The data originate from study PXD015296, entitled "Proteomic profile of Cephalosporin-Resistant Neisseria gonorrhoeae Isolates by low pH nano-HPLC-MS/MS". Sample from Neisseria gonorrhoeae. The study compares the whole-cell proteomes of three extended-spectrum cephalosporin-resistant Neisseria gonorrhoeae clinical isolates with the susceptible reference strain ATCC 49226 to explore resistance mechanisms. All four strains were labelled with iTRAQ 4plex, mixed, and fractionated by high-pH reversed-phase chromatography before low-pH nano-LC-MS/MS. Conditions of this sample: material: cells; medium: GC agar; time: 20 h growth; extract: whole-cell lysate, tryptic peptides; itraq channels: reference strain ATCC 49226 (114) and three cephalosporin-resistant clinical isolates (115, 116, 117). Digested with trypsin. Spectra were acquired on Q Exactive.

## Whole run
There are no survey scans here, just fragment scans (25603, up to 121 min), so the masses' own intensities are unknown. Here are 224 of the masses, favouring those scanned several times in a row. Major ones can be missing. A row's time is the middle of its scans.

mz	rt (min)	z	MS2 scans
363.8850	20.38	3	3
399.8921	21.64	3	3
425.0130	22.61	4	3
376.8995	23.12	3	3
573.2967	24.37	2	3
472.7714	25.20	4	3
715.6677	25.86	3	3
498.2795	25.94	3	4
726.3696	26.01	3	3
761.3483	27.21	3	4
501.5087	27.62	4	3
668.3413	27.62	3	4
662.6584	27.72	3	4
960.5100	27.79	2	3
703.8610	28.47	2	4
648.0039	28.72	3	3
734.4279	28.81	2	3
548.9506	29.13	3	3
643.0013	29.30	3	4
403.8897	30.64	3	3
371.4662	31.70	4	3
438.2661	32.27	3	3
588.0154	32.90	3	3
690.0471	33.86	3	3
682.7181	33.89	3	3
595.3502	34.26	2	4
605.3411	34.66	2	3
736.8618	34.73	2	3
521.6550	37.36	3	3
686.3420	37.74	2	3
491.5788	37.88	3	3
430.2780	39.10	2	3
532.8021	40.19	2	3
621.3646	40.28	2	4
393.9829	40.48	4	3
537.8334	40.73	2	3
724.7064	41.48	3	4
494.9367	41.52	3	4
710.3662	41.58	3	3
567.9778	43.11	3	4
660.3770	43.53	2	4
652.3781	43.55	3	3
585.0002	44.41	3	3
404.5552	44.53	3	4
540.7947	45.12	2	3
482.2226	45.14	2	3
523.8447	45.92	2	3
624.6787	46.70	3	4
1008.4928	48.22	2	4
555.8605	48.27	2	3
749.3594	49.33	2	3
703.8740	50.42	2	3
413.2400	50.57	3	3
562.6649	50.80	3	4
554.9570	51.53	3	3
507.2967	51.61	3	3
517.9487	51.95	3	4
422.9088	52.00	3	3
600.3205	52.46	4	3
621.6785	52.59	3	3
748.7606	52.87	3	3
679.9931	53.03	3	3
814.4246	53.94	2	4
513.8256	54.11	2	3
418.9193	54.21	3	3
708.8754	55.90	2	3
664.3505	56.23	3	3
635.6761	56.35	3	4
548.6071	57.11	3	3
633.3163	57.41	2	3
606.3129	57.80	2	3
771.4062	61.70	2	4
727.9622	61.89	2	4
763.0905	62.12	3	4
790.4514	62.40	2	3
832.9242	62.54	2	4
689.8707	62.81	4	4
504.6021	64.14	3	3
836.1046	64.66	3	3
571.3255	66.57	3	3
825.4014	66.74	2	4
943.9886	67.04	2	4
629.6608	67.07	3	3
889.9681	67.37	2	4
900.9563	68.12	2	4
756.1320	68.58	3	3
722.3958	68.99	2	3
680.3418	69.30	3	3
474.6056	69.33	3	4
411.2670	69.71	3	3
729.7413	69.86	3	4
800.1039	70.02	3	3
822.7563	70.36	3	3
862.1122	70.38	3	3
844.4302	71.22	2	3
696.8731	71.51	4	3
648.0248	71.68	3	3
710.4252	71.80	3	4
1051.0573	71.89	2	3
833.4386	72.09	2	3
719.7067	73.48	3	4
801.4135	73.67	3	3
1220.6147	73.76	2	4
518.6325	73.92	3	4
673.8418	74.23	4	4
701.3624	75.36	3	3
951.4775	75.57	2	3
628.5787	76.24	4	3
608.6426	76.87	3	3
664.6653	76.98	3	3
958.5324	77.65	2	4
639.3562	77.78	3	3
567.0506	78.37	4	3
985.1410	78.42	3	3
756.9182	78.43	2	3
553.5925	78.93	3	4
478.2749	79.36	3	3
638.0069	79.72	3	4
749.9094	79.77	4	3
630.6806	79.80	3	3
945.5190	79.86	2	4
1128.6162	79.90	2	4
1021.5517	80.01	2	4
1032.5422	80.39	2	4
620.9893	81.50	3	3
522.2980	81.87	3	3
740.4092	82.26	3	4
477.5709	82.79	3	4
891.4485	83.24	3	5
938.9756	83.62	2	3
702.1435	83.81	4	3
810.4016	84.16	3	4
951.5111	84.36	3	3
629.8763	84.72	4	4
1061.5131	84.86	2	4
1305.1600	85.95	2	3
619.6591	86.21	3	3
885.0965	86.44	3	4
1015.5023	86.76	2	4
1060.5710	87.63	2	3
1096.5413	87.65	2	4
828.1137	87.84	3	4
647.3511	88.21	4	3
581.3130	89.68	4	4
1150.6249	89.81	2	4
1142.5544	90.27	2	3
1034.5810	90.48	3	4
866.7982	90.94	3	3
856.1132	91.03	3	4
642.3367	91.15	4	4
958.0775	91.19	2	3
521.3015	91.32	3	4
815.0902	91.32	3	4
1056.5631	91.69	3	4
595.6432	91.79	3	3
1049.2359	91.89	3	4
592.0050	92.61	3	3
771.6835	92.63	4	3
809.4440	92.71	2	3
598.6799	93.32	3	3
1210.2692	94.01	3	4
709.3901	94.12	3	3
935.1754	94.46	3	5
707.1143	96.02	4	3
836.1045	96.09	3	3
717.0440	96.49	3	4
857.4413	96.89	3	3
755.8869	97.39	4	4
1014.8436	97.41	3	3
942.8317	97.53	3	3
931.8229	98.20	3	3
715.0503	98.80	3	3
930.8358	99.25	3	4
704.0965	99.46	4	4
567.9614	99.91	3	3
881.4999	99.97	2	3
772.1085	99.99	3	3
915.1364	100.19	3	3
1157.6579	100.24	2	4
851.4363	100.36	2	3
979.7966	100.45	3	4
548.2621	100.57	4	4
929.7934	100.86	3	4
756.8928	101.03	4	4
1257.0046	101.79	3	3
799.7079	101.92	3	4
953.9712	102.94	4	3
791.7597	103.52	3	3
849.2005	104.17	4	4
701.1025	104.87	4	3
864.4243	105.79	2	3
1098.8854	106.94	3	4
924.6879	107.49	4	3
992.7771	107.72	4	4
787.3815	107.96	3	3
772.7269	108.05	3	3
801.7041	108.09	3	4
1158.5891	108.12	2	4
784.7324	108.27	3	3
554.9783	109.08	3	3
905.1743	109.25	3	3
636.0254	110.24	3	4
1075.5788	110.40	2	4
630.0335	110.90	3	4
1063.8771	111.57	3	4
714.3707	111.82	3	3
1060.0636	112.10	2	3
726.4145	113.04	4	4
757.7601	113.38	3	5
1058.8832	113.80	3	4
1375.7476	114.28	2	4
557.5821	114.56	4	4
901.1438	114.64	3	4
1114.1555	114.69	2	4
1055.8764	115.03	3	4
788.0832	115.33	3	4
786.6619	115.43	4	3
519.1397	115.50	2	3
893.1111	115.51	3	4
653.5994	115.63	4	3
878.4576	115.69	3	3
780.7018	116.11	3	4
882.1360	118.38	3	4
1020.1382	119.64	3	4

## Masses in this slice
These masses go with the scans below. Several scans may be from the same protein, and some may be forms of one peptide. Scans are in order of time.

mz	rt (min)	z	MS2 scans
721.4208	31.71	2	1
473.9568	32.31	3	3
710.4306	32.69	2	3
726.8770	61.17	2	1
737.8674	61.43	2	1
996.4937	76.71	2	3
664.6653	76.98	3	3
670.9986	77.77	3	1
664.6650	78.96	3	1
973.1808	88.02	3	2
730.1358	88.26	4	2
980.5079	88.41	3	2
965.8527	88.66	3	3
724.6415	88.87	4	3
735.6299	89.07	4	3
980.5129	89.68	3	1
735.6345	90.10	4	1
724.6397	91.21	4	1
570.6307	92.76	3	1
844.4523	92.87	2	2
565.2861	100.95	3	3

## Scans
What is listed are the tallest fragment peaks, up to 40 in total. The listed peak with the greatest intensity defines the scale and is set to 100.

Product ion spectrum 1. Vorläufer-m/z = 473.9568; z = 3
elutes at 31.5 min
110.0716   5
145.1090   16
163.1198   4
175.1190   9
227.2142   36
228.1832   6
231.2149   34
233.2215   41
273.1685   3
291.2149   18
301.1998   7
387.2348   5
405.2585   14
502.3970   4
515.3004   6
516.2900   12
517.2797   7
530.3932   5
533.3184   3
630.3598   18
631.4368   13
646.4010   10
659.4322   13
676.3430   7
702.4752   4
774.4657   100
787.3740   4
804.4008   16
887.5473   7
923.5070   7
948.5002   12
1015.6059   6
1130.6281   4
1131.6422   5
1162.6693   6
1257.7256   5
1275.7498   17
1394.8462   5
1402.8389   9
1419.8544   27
Peak annotations: 291.21 = y1 +K(itraq4) | 405.26 = y2 +N | 533.32 = y3 +Q | 646.40 = y4 +L | 1162.67 = y7 +K(itraq4)ED | 530.39 = b2 +(itraq4)-LK(itraq4) | 659.43 = b3 +E | 774.47 = b4 +D | 887.55 = b5 +L | 1015.61 = b6 +Q | 516.29 = y3-NH3 | 502.40 = a2 | 631.44 = a3 | 1419.85 = prec | 630.36 = internal K(itraq4)EDL | 145.11 = whole tag
Sequence: (itraq4)-LK(itraq4)EDLQNK(itraq4) (prob. 99%)
Source protein: Uncharacterized protein (ESCNG_70039, A0A378W2K2)

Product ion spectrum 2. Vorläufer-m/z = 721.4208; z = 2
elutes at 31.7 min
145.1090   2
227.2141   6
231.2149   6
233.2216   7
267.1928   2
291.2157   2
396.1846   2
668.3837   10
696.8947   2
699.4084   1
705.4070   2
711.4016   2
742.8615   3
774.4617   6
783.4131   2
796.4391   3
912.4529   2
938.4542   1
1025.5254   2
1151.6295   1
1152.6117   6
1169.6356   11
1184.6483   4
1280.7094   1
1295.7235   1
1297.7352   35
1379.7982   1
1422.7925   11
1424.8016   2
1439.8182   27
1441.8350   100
Peak annotations: 291.22 = y1 +K(itraq4) | 783.41 = y5 | 912.45 = y6 +E | 1184.65 = y7 +K(itraq4) | 796.44 = b4 | 1151.63 = b7 +LQN | 1441.84 = prec | 145.11 = whole tag
Sequence: (itraq4)-LK(itraq4)EDLQNK(itraq4) + a sodium ion in place of a proton (+21.982 Da) (site open) (prob. 40%)
Source protein: Uncharacterized protein (ESCNG_70039, A0A378W2K2), if the peptide is right

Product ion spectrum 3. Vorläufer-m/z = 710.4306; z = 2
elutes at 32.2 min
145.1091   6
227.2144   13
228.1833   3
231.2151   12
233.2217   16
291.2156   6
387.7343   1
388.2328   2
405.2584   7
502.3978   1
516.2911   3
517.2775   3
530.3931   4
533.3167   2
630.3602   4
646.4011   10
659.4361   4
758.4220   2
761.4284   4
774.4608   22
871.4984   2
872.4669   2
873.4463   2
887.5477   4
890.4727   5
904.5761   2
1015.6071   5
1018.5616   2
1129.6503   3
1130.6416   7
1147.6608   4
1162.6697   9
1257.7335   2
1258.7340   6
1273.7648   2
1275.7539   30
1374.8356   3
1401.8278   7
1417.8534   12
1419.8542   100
Same neutral mass as scan 1, at another charge. The peaks in common include that scan's b4, b5, b6, y1, y2, y3, y4 and y7.
Peak annotations: 291.22 = y1 +K(itraq4) | 405.26 = y2 +N | 533.32 = y3 +Q | 646.40 = y4 +L | 761.43 = y5 +D | 890.47 = y6 +E | 1162.67 = y7 +K(itraq4) | 530.39 = b2 +(itraq4)-LK(itraq4) | 659.44 = b3 +E | 774.46 = b4 +D | 387.73 = b4++ | 887.55 = b5 +L | 1015.61 = b6 +Q | 1129.65 = b7 +N | 388.23 = y2-NH3 | 516.29 = y3-NH3 | 872.47 = y6-H2O | 873.45 = y6-NH3 | 502.40 = a2 | 1419.85 = prec | 517.28 = internal K(itraq4)ED | 630.36 = internal K(itraq4)EDL | 145.11 = whole tag
Sequence: (itraq4)-LK(itraq4)EDLQNK(itraq4) (prob. 99%)
Source protein: Uncharacterized protein (ESCNG_70039, A0A378W2K2)

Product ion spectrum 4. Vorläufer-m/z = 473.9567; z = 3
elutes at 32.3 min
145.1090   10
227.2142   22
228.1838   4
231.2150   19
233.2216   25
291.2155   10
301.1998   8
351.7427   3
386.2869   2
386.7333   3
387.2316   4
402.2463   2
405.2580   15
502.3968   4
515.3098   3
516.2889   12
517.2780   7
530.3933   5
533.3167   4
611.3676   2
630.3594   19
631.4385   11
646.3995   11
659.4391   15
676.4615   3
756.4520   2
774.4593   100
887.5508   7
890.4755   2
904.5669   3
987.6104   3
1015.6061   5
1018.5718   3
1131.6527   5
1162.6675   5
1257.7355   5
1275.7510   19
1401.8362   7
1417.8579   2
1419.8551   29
Same precursor as scan 1. Recurring here: that scan's b4, b5, b6, y1, y2, y3, y4 and y7.
Peak annotations: 291.22 = y1 +K(itraq4) | 405.26 = y2 +N | 533.32 = y3 +Q | 646.40 = y4 +L | 890.48 = y6 +ED | 1162.67 = y7 +K(itraq4) | 530.39 = b2 +(itraq4)-LK(itraq4) | 659.44 = b3 +E | 774.46 = b4 +D | 887.55 = b5 +L | 1015.61 = b6 +Q | 515.31 = y3-H2O | 516.29 = y3-NH3 | 756.45 = b4-H2O | 502.40 = a2 | 631.44 = a3 | 987.61 = a6 | 1419.86 = prec | 402.25 = internal K(itraq4)E | 517.28 = internal K(itraq4)ED | 630.36 = internal K(itraq4)EDL | 145.11 = whole tag
Sequence: (itraq4)-LK(itraq4)EDLQNK(itraq4) (prob. 99%)
Source protein: Uncharacterized protein (ESCNG_70039, A0A378W2K2)

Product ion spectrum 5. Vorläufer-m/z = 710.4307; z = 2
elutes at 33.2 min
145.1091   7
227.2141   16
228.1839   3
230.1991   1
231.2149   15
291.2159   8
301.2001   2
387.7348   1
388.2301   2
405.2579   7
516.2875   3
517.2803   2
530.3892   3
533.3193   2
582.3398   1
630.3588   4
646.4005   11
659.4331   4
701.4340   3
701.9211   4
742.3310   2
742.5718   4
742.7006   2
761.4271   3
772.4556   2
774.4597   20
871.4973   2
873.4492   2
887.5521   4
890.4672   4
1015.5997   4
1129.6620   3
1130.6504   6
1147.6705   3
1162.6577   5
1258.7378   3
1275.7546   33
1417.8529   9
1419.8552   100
The same precursor as scan 3. The peaks in common include that scan's b7, y1, y2, y3, y4, y5, y6 and y7.
Peak annotations: 291.22 = y1 +K(itraq4) | 405.26 = y2 +N | 533.32 = y3 +Q | 646.40 = y4 +L | 761.43 = y5 +D | 890.47 = y6 +E | 1162.66 = y7 +K(itraq4) | 530.39 = b2 +(itraq4)-LK(itraq4) | 659.43 = b3 +E | 774.46 = b4 +D | 387.73 = b4++ | 887.55 = b5 +L | 1015.60 = b6 +Q | 1129.66 = b7 +N | 388.23 = y2-NH3 | 516.29 = y3-NH3 | 873.45 = y6-NH3 | 230.20 = a1 | 701.43 = prec-H2O++ | 701.92 = prec-NH3++ | 1419.86 = prec | 630.36 = internal K(itraq4)EDL | 145.11 = whole tag
Sequence: (itraq4)-LK(itraq4)EDLQNK(itraq4) (prob. 99%)
Source protein: Uncharacterized protein (ESCNG_70039, A0A378W2K2)

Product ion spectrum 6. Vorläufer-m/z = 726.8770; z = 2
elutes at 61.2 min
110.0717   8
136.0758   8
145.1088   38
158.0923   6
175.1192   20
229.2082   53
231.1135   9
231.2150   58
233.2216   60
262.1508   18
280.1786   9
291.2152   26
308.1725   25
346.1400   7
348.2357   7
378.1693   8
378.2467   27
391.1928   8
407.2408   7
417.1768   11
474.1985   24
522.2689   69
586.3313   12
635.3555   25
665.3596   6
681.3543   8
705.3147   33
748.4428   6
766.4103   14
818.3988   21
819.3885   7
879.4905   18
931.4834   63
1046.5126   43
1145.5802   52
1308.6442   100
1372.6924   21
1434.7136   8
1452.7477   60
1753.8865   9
Peak annotations: 175.12 = y1 +R | 262.15 = y2 +S | 391.19 = y3 +E | 705.31 = y6 +ANE | 818.40 = y7 +I | 931.48 = y8 +L | 1046.51 = y9 +D | 1145.58 = y10 +V | 308.17 = b1 +(itraq4)-Y | 407.24 = b2 +V | 522.27 = b3 +D | 635.36 = b4 +L | 748.44 = b5 +I | 158.09 = y1-NH3 | 280.18 = a1 | 1452.75 = prec | 136.08 = Imm-Y | 145.11 = whole tag
Sequence: (itraq4)-YVDLIANEESR (prob. 99%)
Source protein: Lysine--tRNA ligase (lysS, Q5F6U2)

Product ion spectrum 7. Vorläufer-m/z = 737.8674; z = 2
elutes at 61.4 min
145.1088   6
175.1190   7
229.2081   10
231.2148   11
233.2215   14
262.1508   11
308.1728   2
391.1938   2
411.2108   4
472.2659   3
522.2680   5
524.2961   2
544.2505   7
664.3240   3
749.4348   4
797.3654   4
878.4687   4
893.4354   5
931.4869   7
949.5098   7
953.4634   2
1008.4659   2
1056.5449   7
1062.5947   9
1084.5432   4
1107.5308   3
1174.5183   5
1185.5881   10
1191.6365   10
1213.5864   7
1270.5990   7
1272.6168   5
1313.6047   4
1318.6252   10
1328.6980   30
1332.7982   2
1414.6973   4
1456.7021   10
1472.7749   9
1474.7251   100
Peak annotations: 175.12 = y1 +R | 262.15 = y2 +S | 391.19 = y3 +E | 931.49 = y8 | 308.17 = b1 +(itraq4)-Y | 544.25 = b3 +VD(na) | 1084.54 = b8 | 1213.59 = b9 +E | 1056.54 = a8 | 1185.59 = a9 | 1474.73 = prec | 145.11 = whole tag
Sequence: (itraq4)-YVDLIANEESR, carrying a sodium ion in place of a proton (+21.982 Da) at an undetermined site (prob. 40%)
Source protein: Lysine--tRNA ligase (lysS, Q5F6U2), if the peptide is right

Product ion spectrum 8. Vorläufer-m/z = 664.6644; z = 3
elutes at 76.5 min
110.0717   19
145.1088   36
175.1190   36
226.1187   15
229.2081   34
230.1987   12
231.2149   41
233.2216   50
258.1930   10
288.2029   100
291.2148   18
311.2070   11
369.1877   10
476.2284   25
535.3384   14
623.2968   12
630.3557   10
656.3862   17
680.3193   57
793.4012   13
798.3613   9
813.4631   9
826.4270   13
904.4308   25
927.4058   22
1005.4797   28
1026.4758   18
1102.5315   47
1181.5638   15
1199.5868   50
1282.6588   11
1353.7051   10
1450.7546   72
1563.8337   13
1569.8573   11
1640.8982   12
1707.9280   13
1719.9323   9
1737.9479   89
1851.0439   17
Peak annotations: 175.12 = y1 +R | 630.36 = y6 | 904.43 = y9 +GGC(cam) | 1005.48 = y10 +T | 1102.53 = y11 +P | 1199.59 = y12 +P | 476.23 = b3 +(itraq4)-AME | 623.30 = b4 +F | 680.32 = b5 +G | 793.40 = b6 +L | 1181.56 = y12-H2O | 145.11 = whole tag
Sequence: (itraq4)-AMEFGLPPTGGC(cam)GIGIDR (prob. 98%)
Source protein: Lysine--tRNA ligase (lysS, Q5F6U2)

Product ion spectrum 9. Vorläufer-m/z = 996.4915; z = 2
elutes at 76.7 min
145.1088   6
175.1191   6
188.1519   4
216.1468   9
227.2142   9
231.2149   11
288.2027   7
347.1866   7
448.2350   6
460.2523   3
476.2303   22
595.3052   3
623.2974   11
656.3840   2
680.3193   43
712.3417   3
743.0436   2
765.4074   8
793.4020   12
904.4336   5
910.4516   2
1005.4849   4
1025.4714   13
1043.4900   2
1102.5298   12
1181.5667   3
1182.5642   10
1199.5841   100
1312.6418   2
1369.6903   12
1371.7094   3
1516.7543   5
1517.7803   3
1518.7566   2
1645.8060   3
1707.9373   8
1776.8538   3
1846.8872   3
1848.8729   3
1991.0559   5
Same neutral mass as scan 8, in a different charge state and at about the same time. Recurring here: scan 8's b4, b5, b6, y1, y9, y10, y11 and y12.
Peak annotations: 175.12 = y1 +R | 460.25 = y4 +GID | 904.43 = y9 | 1005.48 = y10 +T | 1102.53 = y11 +P | 1199.58 = y12 +P | 1369.69 = y14 +GL | 1516.75 = y15 +F | 1645.81 = y16 +E | 1776.85 = y17 +M | 216.15 = b1 +(itraq4)-A | 347.19 = b2 +M | 476.23 = b3 +E | 623.30 = b4 +F | 680.32 = b5 +G | 793.40 = b6 +L | 1181.57 = y12-H2O | 1182.56 = y12-NH3 | 188.15 = a1 | 448.24 = a3 | 595.31 = a4 | 765.41 = a6 | 145.11 = whole tag
Sequence: (itraq4)-AMEFGLPPTGGC(cam)GIGIDR (prob. 98%)
Source protein: Lysine--tRNA ligase (lysS, Q5F6U2)

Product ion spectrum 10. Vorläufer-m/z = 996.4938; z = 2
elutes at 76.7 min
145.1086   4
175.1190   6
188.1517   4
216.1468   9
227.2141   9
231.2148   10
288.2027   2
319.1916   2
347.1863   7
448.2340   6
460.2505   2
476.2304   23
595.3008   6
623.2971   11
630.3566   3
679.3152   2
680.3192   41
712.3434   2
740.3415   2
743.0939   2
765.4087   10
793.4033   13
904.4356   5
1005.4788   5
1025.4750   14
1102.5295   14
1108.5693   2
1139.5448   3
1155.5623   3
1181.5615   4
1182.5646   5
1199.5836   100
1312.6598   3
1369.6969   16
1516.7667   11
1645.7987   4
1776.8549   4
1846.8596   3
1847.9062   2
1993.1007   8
Same neutral mass as scan 8, at another charge and at about the same time. Shared peaks include that scan's b5, b6, y1, y6, y9, y10, y11 and y12.
Peak annotations: 175.12 = y1 +R | 460.25 = y4 +GID | 630.36 = y6 +GI | 904.44 = y9 +GGC(cam) | 1005.48 = y10 +T | 1102.53 = y11 +P | 1199.58 = y12 +P | 1312.66 = y13 +L | 1369.70 = y14 +G | 1516.77 = y15 +F | 1645.80 = y16 +E | 1776.85 = y17 +M | 216.15 = b1 +(itraq4)-A | 347.19 = b2 +M | 476.23 = b3 +E | 623.30 = b4 +F | 680.32 = b5 +G | 793.40 = b6 +L | 1182.56 = y12-NH3 | 188.15 = a1 | 319.19 = a2 | 448.23 = a3 | 595.30 = a4 | 765.41 = a6 | 145.11 = whole tag
Sequence: (itraq4)-AMEFGLPPTGGC(cam)GIGIDR (prob. 99%)
Source protein: Lysine--tRNA ligase (lysS, Q5F6U2)

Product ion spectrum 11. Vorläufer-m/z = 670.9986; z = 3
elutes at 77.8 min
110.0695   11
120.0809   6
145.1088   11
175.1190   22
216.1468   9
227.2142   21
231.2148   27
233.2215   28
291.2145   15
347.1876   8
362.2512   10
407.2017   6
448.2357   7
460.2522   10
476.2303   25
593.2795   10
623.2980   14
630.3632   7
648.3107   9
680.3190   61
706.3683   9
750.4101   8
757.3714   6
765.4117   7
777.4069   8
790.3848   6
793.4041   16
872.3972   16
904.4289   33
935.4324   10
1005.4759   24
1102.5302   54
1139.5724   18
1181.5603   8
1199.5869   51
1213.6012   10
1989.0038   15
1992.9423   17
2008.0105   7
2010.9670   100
Peak annotations: 175.12 = y1 +R | 460.25 = y4 +GID | 630.36 = y6 +GI | 790.38 = y7 +C(cam) | 904.43 = y9 +GG | 1005.48 = y10 +T | 1102.53 = y11 +P | 216.15 = b1 +(itraq4)-A | 347.19 = b2 +M | 476.23 = b3 +E | 623.30 = b4 +F | 680.32 = b5 +G | 793.40 = b6 +L | 448.24 = a3 | 765.41 = a6 | 120.08 = Imm-F | 145.11 = whole tag
Sequence: (itraq4)-AMEFGLP(ox)PTGGC(cam)GIGIDR isolated at M+3 (prob. 98%)
Source protein: Lysine--tRNA ligase (lysS, Q5F6U2)

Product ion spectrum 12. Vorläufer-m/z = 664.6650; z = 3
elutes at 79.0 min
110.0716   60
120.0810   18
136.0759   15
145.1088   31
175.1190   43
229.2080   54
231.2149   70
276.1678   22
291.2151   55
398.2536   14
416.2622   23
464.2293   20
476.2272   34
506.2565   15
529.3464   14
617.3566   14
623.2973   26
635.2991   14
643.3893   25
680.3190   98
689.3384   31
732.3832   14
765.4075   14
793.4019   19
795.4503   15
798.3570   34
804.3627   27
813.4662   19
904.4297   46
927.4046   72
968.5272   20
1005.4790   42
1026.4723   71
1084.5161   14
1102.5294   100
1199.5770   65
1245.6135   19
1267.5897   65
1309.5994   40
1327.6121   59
Same neutral mass as scan 10, at another charge, but 2 min later. Recurring here: that scan's b4, b5, b6, y1, y9, y10, y11 and y12.
Peak annotations: 175.12 = y1 +R | 904.43 = y9 | 1005.48 = y10 +T | 1102.53 = y11 +P | 1199.58 = y12 +P | 476.23 = b3 +(itraq4)-AME | 623.30 = b4 +F | 680.32 = b5 +G | 793.40 = b6 +L | 1084.52 = y11-H2O | 765.41 = a6 | 120.08 = Imm-F | 145.11 = whole tag
Sequence: (itraq4)-AMEFGLPPTGGC(cam)GIGIDR (prob. 90%)
Source protein: Lysine--tRNA ligase (lysS, Q5F6U2)
Probable second peptide in the scan: (itraq4)-GITINTSHVEYETETR (3+), giving 276.17 = y2 | 416.26 = b3 | 506.26 = y4 | 529.35 = b4 | 635.30 = y5 | 643.39 = b5 | 798.36 = y6 | 927.40 = y7 | 968.53 = b8 | 1026.47 = y8

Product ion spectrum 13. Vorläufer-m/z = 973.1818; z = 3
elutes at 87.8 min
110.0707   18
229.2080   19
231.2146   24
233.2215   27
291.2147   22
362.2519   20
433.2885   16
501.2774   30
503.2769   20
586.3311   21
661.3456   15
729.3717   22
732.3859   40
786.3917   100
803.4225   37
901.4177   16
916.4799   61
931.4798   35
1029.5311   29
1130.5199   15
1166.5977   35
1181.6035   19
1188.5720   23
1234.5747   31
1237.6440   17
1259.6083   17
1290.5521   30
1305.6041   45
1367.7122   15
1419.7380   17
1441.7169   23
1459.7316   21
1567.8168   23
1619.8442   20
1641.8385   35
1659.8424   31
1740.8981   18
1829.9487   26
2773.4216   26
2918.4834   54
Peak annotations: nothing assigned
Sequence: unassigned

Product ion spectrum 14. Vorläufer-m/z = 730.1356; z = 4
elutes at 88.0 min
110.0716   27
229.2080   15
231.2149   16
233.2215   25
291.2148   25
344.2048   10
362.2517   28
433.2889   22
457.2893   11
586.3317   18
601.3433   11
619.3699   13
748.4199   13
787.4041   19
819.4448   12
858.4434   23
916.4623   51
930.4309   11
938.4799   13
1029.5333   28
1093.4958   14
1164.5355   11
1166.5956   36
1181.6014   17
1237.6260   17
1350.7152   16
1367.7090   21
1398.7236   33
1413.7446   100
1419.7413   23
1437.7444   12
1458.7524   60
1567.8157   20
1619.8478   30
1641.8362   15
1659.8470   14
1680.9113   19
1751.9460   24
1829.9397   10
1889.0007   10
Peak annotations: 291.21 = y1 +K(itraq4) | 362.25 = y2 +A | 433.29 = y3 +A | 619.37 = y4 +W | 938.48 = y7 +PAE(na) | 1181.60 = y10 +AAT | 1367.71 = y12 +SV | 1567.82 = y14 +SI | 1680.91 = y15 +L | 1751.95 = y16 +A | 1889.00 = y17 +H | 344.20 = b2 +(itraq4)-AQ | 457.29 = b3 +L | 586.33 = b4 +E | 787.40 = b6 +SN | 916.46 = b7 +E | 1029.53 = b8 +L | 1166.60 = b9 +H | 1237.63 = b10 +A | 1350.72 = b11 +L | 1437.74 = b12 +S | 819.44 = b14++ +IS | 1419.74 = b12-H2O | 1619.85 = b14-H2O | 110.07 = Imm-H
Sequence: (itraq4)-AQLESNELHALSISVAATPAEWAAK(itraq4) plus a sodium ion in place of a proton (+21.982 Da), site not determined (prob. 90%)
Source protein: BolA family transcriptional regulator (yrbA, A0A1D3IX19)

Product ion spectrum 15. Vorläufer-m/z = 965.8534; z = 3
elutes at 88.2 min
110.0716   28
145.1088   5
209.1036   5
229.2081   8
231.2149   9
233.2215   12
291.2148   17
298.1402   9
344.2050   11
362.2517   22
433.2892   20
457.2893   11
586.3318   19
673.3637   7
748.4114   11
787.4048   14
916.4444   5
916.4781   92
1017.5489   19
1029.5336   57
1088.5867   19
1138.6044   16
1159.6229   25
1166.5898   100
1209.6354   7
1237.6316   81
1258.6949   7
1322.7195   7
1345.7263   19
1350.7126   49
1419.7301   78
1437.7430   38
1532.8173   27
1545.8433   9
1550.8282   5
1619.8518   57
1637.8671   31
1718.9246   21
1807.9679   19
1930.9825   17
Against scan 14, this peptide measures about 21.97 Da lighter. Shared peaks include scan 14's b8, b9, b10, b11, b12, y1, y2 and y3. Moved by the same mass: scan 14's y10 to 1159.62, y12 to 1345.73, y14 to 1545.84.
Peak annotations: 291.21 = y1 +K(itraq4) | 362.25 = y2 +A | 433.29 = y3 +A | 748.41 = y5 +EW | 1017.55 = y8 +TPA | 1088.59 = y9 +A | 1159.62 = y10 +A | 1258.69 = y11 +V | 1345.73 = y12 +S | 1545.84 = y14 +SI | 344.21 = b2 +(itraq4)-AQ | 457.29 = b3 +L | 586.33 = b4 +E | 673.36 = b5 +S | 787.40 = b6 +N | 916.44 = b7 +E | 1029.53 = b8 +L | 1166.59 = b9 +H | 1237.63 = b10 +A | 1350.71 = b11 +L | 1437.74 = b12 +S | 1550.83 = b13 +I | 1637.87 = b14 +S | 1807.97 = b16 +VA | 1419.73 = b12-H2O | 1532.82 = b13-H2O | 1619.85 = b14-H2O | 1718.92 = b15-H2O | 1138.60 = a9 | 1209.64 = a10 | 1322.72 = a11 | 209.10 = internal HA | 298.14 = internal PAE | 110.07 = Imm-H | 145.11 = whole tag
Sequence: (itraq4)-AQLESNELHALSISVAATPAEWAAK(itraq4) (prob. 99%)
Source protein: BolA family transcriptional regulator (yrbA, A0A1D3IX19)

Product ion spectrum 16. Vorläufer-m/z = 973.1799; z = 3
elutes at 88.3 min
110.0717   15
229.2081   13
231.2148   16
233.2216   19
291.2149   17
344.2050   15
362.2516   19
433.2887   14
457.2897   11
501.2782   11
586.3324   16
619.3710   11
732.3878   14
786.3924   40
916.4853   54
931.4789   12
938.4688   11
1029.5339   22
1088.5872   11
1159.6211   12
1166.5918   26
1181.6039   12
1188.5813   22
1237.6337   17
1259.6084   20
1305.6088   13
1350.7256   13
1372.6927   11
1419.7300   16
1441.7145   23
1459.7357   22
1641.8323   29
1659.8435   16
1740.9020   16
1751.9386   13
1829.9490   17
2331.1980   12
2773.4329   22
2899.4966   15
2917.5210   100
Peak annotations: nothing assigned
Sequence: not identified

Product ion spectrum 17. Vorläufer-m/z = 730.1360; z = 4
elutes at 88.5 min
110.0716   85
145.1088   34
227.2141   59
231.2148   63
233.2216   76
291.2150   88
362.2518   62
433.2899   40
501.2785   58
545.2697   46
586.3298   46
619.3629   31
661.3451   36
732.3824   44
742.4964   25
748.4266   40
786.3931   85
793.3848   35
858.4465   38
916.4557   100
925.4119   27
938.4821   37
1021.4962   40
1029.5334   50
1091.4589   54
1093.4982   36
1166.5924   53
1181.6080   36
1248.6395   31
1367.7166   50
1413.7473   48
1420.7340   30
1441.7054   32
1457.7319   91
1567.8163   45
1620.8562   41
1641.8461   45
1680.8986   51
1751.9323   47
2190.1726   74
The same precursor as scan 14. Recurring here: that scan's y3, y4, y7, y10, y12, y14, y15 and y16.
Peak annotations: 291.22 = y1 +K(itraq4) | 362.25 = y2 +A | 433.29 = y3 +A | 619.36 = y4 +W | 938.48 = y7 +PAE(na) | 1181.61 = y10 +AAT | 1367.72 = y12 +SV | 1567.82 = y14 +SI | 1680.90 = y15 +L | 1751.93 = y16 +A | 586.33 = b4 | 916.46 = b7 +SNE | 1029.53 = b8 +L | 1166.59 = b9 +H | 732.38 = y13-NH3++ | 1420.73 = b12-NH3 | 1620.86 = b14-NH3 | 110.07 = Imm-H | 145.11 = whole tag
Sequence: (itraq4)-AQLESNELHALSISVAATPAEWAAK(itraq4), carrying a sodium ion in place of a proton (+21.982 Da) at an undetermined site (prob. 90%)
Source protein: BolA family transcriptional regulator (yrbA, A0A1D3IX19)

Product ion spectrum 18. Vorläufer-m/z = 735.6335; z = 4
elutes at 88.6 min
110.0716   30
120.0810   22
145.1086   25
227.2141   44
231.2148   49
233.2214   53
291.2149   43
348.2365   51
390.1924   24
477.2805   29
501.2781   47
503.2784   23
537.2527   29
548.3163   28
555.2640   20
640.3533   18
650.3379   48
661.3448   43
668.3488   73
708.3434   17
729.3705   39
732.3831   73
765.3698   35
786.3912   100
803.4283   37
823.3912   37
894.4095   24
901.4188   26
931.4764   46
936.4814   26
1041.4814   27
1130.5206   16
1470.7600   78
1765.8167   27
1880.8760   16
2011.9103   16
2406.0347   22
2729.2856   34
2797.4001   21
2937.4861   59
Peak annotations: 291.21 = y1 +K(itraq4) | 348.24 = y2 +G | 477.28 = y3 +E | 548.32 = y4 +A | 708.34 = y5 +C(cam) | 765.37 = y6 +G | 894.41 = y7 +E | 1041.48 = y8 +F | 555.26 = b4 | 668.35 = b5 +L | 537.25 = b4-H2O | 650.34 = b5-H2O | 931.48 = b8-H2O | 640.35 = a5 | 110.07 = Imm-H | 120.08 = Imm-F | 145.11 = whole tag
Sequence: (itraq4)-HGESLPPSPGIGSLQLALFEGC(cam)AEGK(itraq4) (prob. 90%)
Source protein: Lysine--tRNA ligase (lysS, Q5F6U2)

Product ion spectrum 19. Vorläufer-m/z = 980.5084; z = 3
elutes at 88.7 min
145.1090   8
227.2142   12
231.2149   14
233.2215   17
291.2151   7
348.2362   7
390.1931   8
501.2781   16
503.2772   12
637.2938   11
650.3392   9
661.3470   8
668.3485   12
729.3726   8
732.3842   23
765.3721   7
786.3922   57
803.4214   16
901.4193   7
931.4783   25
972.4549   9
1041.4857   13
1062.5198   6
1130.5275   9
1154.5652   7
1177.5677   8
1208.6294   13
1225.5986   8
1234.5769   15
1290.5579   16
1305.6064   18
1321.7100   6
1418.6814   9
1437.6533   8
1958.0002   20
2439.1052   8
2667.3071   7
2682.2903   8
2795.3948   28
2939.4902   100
The same neutral mass as scan 18, in a different charge state and at about the same time. Shared peaks include that scan's b5, y1, y2, y6 and y8.
Peak annotations: 291.22 = y1 +K(itraq4) | 348.24 = y2 +G | 765.37 = y6 | 1041.49 = y8 +FE | 1154.57 = y9 +L | 1225.60 = y10 +A | 668.35 = b5 | 650.34 = b5-H2O | 931.48 = b8-H2O | 145.11 = whole tag
Sequence: (itraq4)-HGESLPPSPGIGSLQLALFEGC(cam)AEGK(itraq4) (prob. 90%)
Source protein: Lysine--tRNA ligase (lysS, Q5F6U2)

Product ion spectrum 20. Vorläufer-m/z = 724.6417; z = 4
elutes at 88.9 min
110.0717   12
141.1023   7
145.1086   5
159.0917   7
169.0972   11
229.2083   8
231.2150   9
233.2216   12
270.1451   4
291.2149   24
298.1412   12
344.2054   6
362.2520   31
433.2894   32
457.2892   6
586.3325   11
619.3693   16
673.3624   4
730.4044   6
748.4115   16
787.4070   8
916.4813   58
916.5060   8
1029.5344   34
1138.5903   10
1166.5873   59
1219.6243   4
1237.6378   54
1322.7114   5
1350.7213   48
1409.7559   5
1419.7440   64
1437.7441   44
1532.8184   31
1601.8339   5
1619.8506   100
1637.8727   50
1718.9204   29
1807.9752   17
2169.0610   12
The same neutral mass as scan 15, at another charge. Recurring here: scan 15's b11, b12, b14, b16, y1, y2, y3 and y5.
Peak annotations: 291.21 = y1 +K(itraq4) | 362.25 = y2 +A | 433.29 = y3 +A | 619.37 = y4 +W | 748.41 = y5 +E | 916.51 = y7 +PA | 344.21 = b2 +(itraq4)-AQ | 457.29 = b3 +L | 586.33 = b4 +E | 673.36 = b5 +S | 787.41 = b6 +N | 1029.53 = b8 +EL | 1166.59 = b9 +H | 1237.64 = b10 +A | 1350.72 = b11 +L | 1437.74 = b12 +S | 1637.87 = b14 +IS | 1807.98 = b16 +VA | 730.40 = y5-H2O | 1219.62 = b10-H2O | 1419.74 = b12-H2O | 1532.82 = b13-H2O | 1619.85 = b14-H2O | 1718.92 = b15-H2O | 1322.71 = a11 | 1409.76 = a12 | 141.10 = internal PA-CO | 169.10 = internal PA | 270.15 = internal ATP | 298.14 = internal PAE | 110.07 = Imm-H | 159.09 = Imm-W | 145.11 = whole tag
Sequence: (itraq4)-AQLESNELHALSISVAATPAEWAAK(itraq4) (prob. 99%)
Source protein: BolA family transcriptional regulator (yrbA, A0A1D3IX19)

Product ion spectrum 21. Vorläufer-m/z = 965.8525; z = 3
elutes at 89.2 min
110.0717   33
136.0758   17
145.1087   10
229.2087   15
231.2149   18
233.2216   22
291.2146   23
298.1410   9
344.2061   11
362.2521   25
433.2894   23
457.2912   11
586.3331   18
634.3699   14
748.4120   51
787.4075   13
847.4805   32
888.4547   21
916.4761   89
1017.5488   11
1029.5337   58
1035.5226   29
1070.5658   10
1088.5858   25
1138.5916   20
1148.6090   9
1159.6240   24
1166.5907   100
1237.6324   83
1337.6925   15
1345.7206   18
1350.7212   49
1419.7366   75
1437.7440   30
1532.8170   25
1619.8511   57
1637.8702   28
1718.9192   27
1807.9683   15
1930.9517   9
The same neutral mass as scan 20, in a different charge state and at about the same time. Recurring here: scan 20's b11, b12, b14, b16, y1, y2, y3 and y5.
Peak annotations: 291.21 = y1 +K(itraq4) | 362.25 = y2 +A | 433.29 = y3 +A | 748.41 = y5 +EW | 1017.55 = y8 +TPA | 1088.59 = y9 +A | 1159.62 = y10 +A | 1345.72 = y12 +SV | 344.21 = b2 +(itraq4)-AQ | 457.29 = b3 +L | 586.33 = b4 +E | 787.41 = b6 +SN | 1029.53 = b8 +EL | 1166.59 = b9 +H | 1237.63 = b10 +A | 1350.72 = b11 +L | 1437.74 = b12 +S | 1637.87 = b14 +IS | 1807.97 = b16 +VA | 1070.57 = y9-H2O | 1419.74 = b12-H2O | 1532.82 = b13-H2O | 1619.85 = b14-H2O | 1718.92 = b15-H2O | 1138.59 = a9 | 298.14 = internal PAE | 110.07 = Imm-H | 145.11 = whole tag
Sequence: (itraq4)-AQLESNELHALSISVAATPAEWAAK(itraq4) (prob. 99%)
Source protein: BolA family transcriptional regulator (yrbA, A0A1D3IX19)
Probable second peptide in the scan: (itraq4)-VVYGANVYDGAYNTDIFNSVNGIER (3+), giving 634.37 = b5 | 847.48 = b7 | 888.45 = y8 | 1035.52 = y9 | 1148.61 = y10

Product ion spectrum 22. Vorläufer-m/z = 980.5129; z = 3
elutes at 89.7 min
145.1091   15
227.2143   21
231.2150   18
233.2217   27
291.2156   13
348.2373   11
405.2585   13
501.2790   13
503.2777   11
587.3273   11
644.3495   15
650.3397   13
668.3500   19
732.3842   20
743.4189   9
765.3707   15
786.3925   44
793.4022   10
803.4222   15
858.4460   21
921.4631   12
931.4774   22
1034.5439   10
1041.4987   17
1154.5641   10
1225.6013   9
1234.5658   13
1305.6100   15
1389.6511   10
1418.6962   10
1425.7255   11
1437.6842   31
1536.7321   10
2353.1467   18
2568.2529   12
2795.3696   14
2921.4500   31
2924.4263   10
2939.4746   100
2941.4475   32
The same neutral mass as scan 18, in a different charge state. Recurring here: that scan's b5, y1, y2 and y6.
Peak annotations: 291.22 = y1 +K(itraq4) | 348.24 = y2 +G | 765.37 = y6 | 1154.56 = y9 +LFE | 1225.60 = y10 +A | 668.35 = b5 | 650.34 = b5-H2O | 931.48 = b8-H2O | 145.11 = whole tag
Sequence: (itraq4)-HGESLPPSPGIGSLQLALFEGC(cam)AEGK(itraq4) (prob. 90%)
Source protein: Lysine--tRNA ligase (lysS, Q5F6U2)

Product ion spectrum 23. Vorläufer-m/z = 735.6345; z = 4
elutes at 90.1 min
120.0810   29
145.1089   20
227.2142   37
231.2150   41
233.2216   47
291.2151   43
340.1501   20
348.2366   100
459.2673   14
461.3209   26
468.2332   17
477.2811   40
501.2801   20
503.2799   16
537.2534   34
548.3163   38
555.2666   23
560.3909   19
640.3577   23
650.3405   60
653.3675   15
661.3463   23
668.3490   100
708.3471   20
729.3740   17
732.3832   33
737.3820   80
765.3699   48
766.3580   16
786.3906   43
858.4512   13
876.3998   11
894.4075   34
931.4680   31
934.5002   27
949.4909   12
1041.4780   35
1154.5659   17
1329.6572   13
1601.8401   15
Same precursor as scan 18, but 2 min later. The peaks in common include scan 18's y1, y2, y3, y4, y5, y6, y7 and y8.
Peak annotations: 291.22 = y1 +K(itraq4) | 348.24 = y2 +G | 477.28 = y3 +E | 548.32 = y4 +A | 708.35 = y5 +C(cam) | 765.37 = y6 +G | 894.41 = y7 +E | 1041.48 = y8 +F | 1154.57 = y9 +L | 468.23 = b3 +(itraq4)-HGE | 555.27 = b4 +S | 668.35 = b5 +L | 949.49 = b8 +PPS | 1601.84 = b15 | 459.27 = y3-H2O | 876.40 = y7-H2O | 537.25 = b4-H2O | 650.34 = b5-H2O | 931.47 = b8-H2O | 640.36 = a5 | 120.08 = Imm-F | 145.11 = whole tag
Sequence: (itraq4)-HGESLPPSPGIGSLQLALFEGC(cam)AEGK(itraq4) (prob. 99%)
Source protein: Lysine--tRNA ligase (lysS, Q5F6U2)

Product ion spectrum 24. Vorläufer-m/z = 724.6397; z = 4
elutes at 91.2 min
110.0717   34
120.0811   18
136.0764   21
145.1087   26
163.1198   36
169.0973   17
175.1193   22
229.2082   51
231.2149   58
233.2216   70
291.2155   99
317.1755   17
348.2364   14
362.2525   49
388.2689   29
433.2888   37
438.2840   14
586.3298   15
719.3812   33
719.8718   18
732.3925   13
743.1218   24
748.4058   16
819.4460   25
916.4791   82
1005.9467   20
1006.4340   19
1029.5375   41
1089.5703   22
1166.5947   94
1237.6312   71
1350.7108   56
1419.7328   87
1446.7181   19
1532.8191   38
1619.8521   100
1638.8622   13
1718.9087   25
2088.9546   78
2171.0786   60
The same neutral mass as scan 21, in a different charge state, but 2 min later. Recurring here: that scan's b8, b9, b10, b11, y1, y2, y3 and y5.
Peak annotations: 291.22 = y1 +K(itraq4) | 362.25 = y2 +A | 433.29 = y3 +A | 748.41 = y5 +EW | 819.45 = y6 +A | 586.33 = b4 | 1029.54 = b8 | 1166.59 = b9 +H | 1237.63 = b10 +A | 1350.71 = b11 +L | 719.38 = b12++ +S | 1419.73 = b12-H2O | 1532.82 = b13-H2O | 1619.85 = b14-H2O | 1718.91 = b15-H2O | 169.10 = internal PA | 110.07 = Imm-H | 145.11 = whole tag
Sequence: (itraq4)-AQLESNELHALSISVAATPAEWAAK(itraq4) (prob. 90%)
Source protein: BolA family transcriptional regulator (yrbA, A0A1D3IX19)

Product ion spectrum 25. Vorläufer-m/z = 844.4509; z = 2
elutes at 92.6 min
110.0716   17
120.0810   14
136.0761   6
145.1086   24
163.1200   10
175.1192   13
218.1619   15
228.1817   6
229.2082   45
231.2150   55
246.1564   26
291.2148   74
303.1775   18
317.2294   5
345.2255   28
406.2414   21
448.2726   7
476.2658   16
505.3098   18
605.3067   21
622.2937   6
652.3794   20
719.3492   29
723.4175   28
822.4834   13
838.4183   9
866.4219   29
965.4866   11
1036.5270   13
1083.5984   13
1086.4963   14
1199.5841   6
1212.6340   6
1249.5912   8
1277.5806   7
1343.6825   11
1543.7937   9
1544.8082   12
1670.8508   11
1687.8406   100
Peak annotations: 291.21 = y1 +K(itraq4) | 406.24 = y2 +D | 505.31 = y3 +V | 652.38 = y4 +F | 723.42 = y5 +A | 822.48 = y6 +V | 1083.60 = y8 +NF | 1212.63 = y9 +E | 1343.68 = y10 +M | 246.16 = b1 +(itraq4)-T | 345.23 = b2 +V | 476.27 = b3 +M | 605.31 = b4 +E | 719.35 = b5 +N | 866.42 = b6 +F | 965.49 = b7 +V | 1036.53 = b8 +A | 218.16 = a1 | 317.23 = a2 | 448.27 = a3 | 120.08 = Imm-F | 145.11 = whole tag
Sequence: (itraq4)-TVMENFVAFVDK(itraq4) (prob. 99%)
Source protein: Albumin (ALB, P02769, Bos taurus), a common contaminant

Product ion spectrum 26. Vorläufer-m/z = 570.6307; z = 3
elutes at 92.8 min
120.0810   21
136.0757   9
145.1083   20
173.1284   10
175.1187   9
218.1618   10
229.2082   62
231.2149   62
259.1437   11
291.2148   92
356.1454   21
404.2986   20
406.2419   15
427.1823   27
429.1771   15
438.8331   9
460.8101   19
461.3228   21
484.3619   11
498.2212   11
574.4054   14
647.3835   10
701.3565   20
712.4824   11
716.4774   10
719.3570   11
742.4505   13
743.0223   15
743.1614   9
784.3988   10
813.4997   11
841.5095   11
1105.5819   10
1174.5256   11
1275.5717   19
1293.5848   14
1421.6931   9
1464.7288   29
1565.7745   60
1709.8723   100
Peak annotations: nothing assigned
Sequence: none found

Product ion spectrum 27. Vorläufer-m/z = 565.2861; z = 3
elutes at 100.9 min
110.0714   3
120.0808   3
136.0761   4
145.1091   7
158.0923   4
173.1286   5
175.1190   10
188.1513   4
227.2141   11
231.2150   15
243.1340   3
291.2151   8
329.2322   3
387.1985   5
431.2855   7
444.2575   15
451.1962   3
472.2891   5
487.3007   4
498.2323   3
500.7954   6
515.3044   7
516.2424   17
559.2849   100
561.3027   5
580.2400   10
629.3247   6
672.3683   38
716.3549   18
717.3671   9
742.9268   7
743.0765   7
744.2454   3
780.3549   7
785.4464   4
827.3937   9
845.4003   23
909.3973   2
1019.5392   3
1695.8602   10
Peak annotations: 175.12 = y1 +R | 451.20 = y3 +EM(ox) | 580.24 = y4 +E | 780.35 = y6 +SI | 909.40 = y7 +E | 329.23 = b2 +(itraq4)-AL | 444.26 = b3 +D | 559.28 = b4 +D | 672.37 = b5 +I | 785.45 = b6 +L | 158.09 = y1-NH3 | 387.20 = y3-CH4SO | 516.24 = y4-CH4SO | 629.32 = y5-CH4SO | 716.35 = y6-CH4SO | 845.40 = y7-CH4SO | 188.15 = a1 | 243.13 = internal LE | 145.11 = whole tag
Sequence: (itraq4)-ALDDILESIEEM(ox)R (prob. 99%)
Source protein: Oligoribonuclease (orn, Q5FAH8)

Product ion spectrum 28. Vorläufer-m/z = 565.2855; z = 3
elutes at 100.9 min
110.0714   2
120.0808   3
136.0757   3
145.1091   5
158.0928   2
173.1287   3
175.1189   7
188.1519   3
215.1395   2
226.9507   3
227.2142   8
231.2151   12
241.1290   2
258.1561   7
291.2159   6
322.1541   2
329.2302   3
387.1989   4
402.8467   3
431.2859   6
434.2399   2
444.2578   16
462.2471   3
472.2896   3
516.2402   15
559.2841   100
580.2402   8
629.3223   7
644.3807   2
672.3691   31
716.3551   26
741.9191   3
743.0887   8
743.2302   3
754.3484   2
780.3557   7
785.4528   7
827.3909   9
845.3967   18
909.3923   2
The same precursor as scan 27 and at about the same time. Shared peaks include that scan's b3, b4, b5, b6, y1, y4, y6 and y7.
Peak annotations: 175.12 = y1 +R | 322.15 = y2 +M(ox) | 580.24 = y4 +EE | 780.36 = y6 +SI | 909.39 = y7 +E | 329.23 = b2 +(itraq4)-AL | 444.26 = b3 +D | 559.28 = b4 +D | 672.37 = b5 +I | 785.45 = b6 +L | 158.09 = y1-NH3 | 258.16 = y2-CH4SO | 387.20 = y3-CH4SO | 516.24 = y4-CH4SO | 629.32 = y5-CH4SO | 716.36 = y6-CH4SO | 845.40 = y7-CH4SO | 188.15 = a1 | 145.11 = whole tag
Sequence: (itraq4)-ALDDILESIEEM(ox)R (prob. 99%)
Source protein: Oligoribonuclease (orn, Q5FAH8)

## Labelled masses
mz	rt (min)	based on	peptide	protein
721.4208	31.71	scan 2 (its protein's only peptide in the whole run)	(itraq4)-LK(itraq4)EDLQNK(itraq4) with a sodium ion in place of a proton (+21.982 Da); the site is not settled (only a guess)	Uncharacterized protein (A0A378W2K2), if the peptide is right (rests on one peptide)
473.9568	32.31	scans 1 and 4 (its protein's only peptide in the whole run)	(itraq4)-LK(itraq4)EDLQNK(itraq4)	Uncharacterized protein (A0A378W2K2) (rests on one peptide)
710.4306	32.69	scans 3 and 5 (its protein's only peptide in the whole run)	(itraq4)-LK(itraq4)EDLQNK(itraq4)	Uncharacterized protein (A0A378W2K2) (rests on one peptide)
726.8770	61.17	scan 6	(itraq4)-YVDLIANEESR	lysS
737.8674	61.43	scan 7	(itraq4)-YVDLIANEESR and a sodium ion in place of a proton (+21.982 Da), position not fixed by the fragments (only a guess)	lysS, if the peptide is right
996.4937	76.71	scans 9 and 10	(itraq4)-AMEFGLPPTGGC(cam)GIGIDR	lysS
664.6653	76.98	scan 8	(itraq4)-AMEFGLPPTGGC(cam)GIGIDR	lysS
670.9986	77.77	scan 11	(itraq4)-AMEFGLP(ox)PTGGC(cam)GIGIDR isolated at M+3	lysS
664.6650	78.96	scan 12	(itraq4)-AMEFGLPPTGGC(cam)GIGIDR	lysS
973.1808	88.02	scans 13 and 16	unassigned	-
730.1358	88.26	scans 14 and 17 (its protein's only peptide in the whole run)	(itraq4)-AQLESNELHALSISVAATPAEWAAK(itraq4) with a sodium ion in place of a proton (+21.982 Da); the site is not settled	yrbA (rests on one peptide)
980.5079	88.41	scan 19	(itraq4)-HGESLPPSPGIGSLQLALFEGC(cam)AEGK(itraq4)	lysS
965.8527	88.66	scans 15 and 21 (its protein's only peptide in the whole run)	(itraq4)-AQLESNELHALSISVAATPAEWAAK(itraq4)	yrbA (rests on one peptide)
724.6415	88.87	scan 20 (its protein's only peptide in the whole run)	(itraq4)-AQLESNELHALSISVAATPAEWAAK(itraq4)	yrbA (rests on one peptide)
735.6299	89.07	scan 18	(itraq4)-HGESLPPSPGIGSLQLALFEGC(cam)AEGK(itraq4)	lysS
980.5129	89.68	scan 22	(itraq4)-HGESLPPSPGIGSLQLALFEGC(cam)AEGK(itraq4)	lysS
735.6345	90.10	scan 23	(itraq4)-HGESLPPSPGIGSLQLALFEGC(cam)AEGK(itraq4)	lysS
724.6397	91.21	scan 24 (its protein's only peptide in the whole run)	(itraq4)-AQLESNELHALSISVAATPAEWAAK(itraq4)	yrbA (rests on one peptide)
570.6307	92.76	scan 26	unassigned	-
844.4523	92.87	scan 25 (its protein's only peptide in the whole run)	(itraq4)-TVMENFVAFVDK(itraq4)	ALB of Bos taurus, a contaminant (rests on one peptide)
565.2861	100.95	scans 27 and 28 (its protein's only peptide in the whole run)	(itraq4)-ALDDILESIEEM(ox)R	orn (rests on one peptide)

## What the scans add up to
- Scans 6, 8, 9, 10, 11, 12, 18, 19, 22 and 23: 3 peptides of Lysine--tRNA ligase (lysS, Q5F6U2). These scans cover residues 170-180, 357-382 and 463-480 of its 503 residues. Scan 7 may belong here too.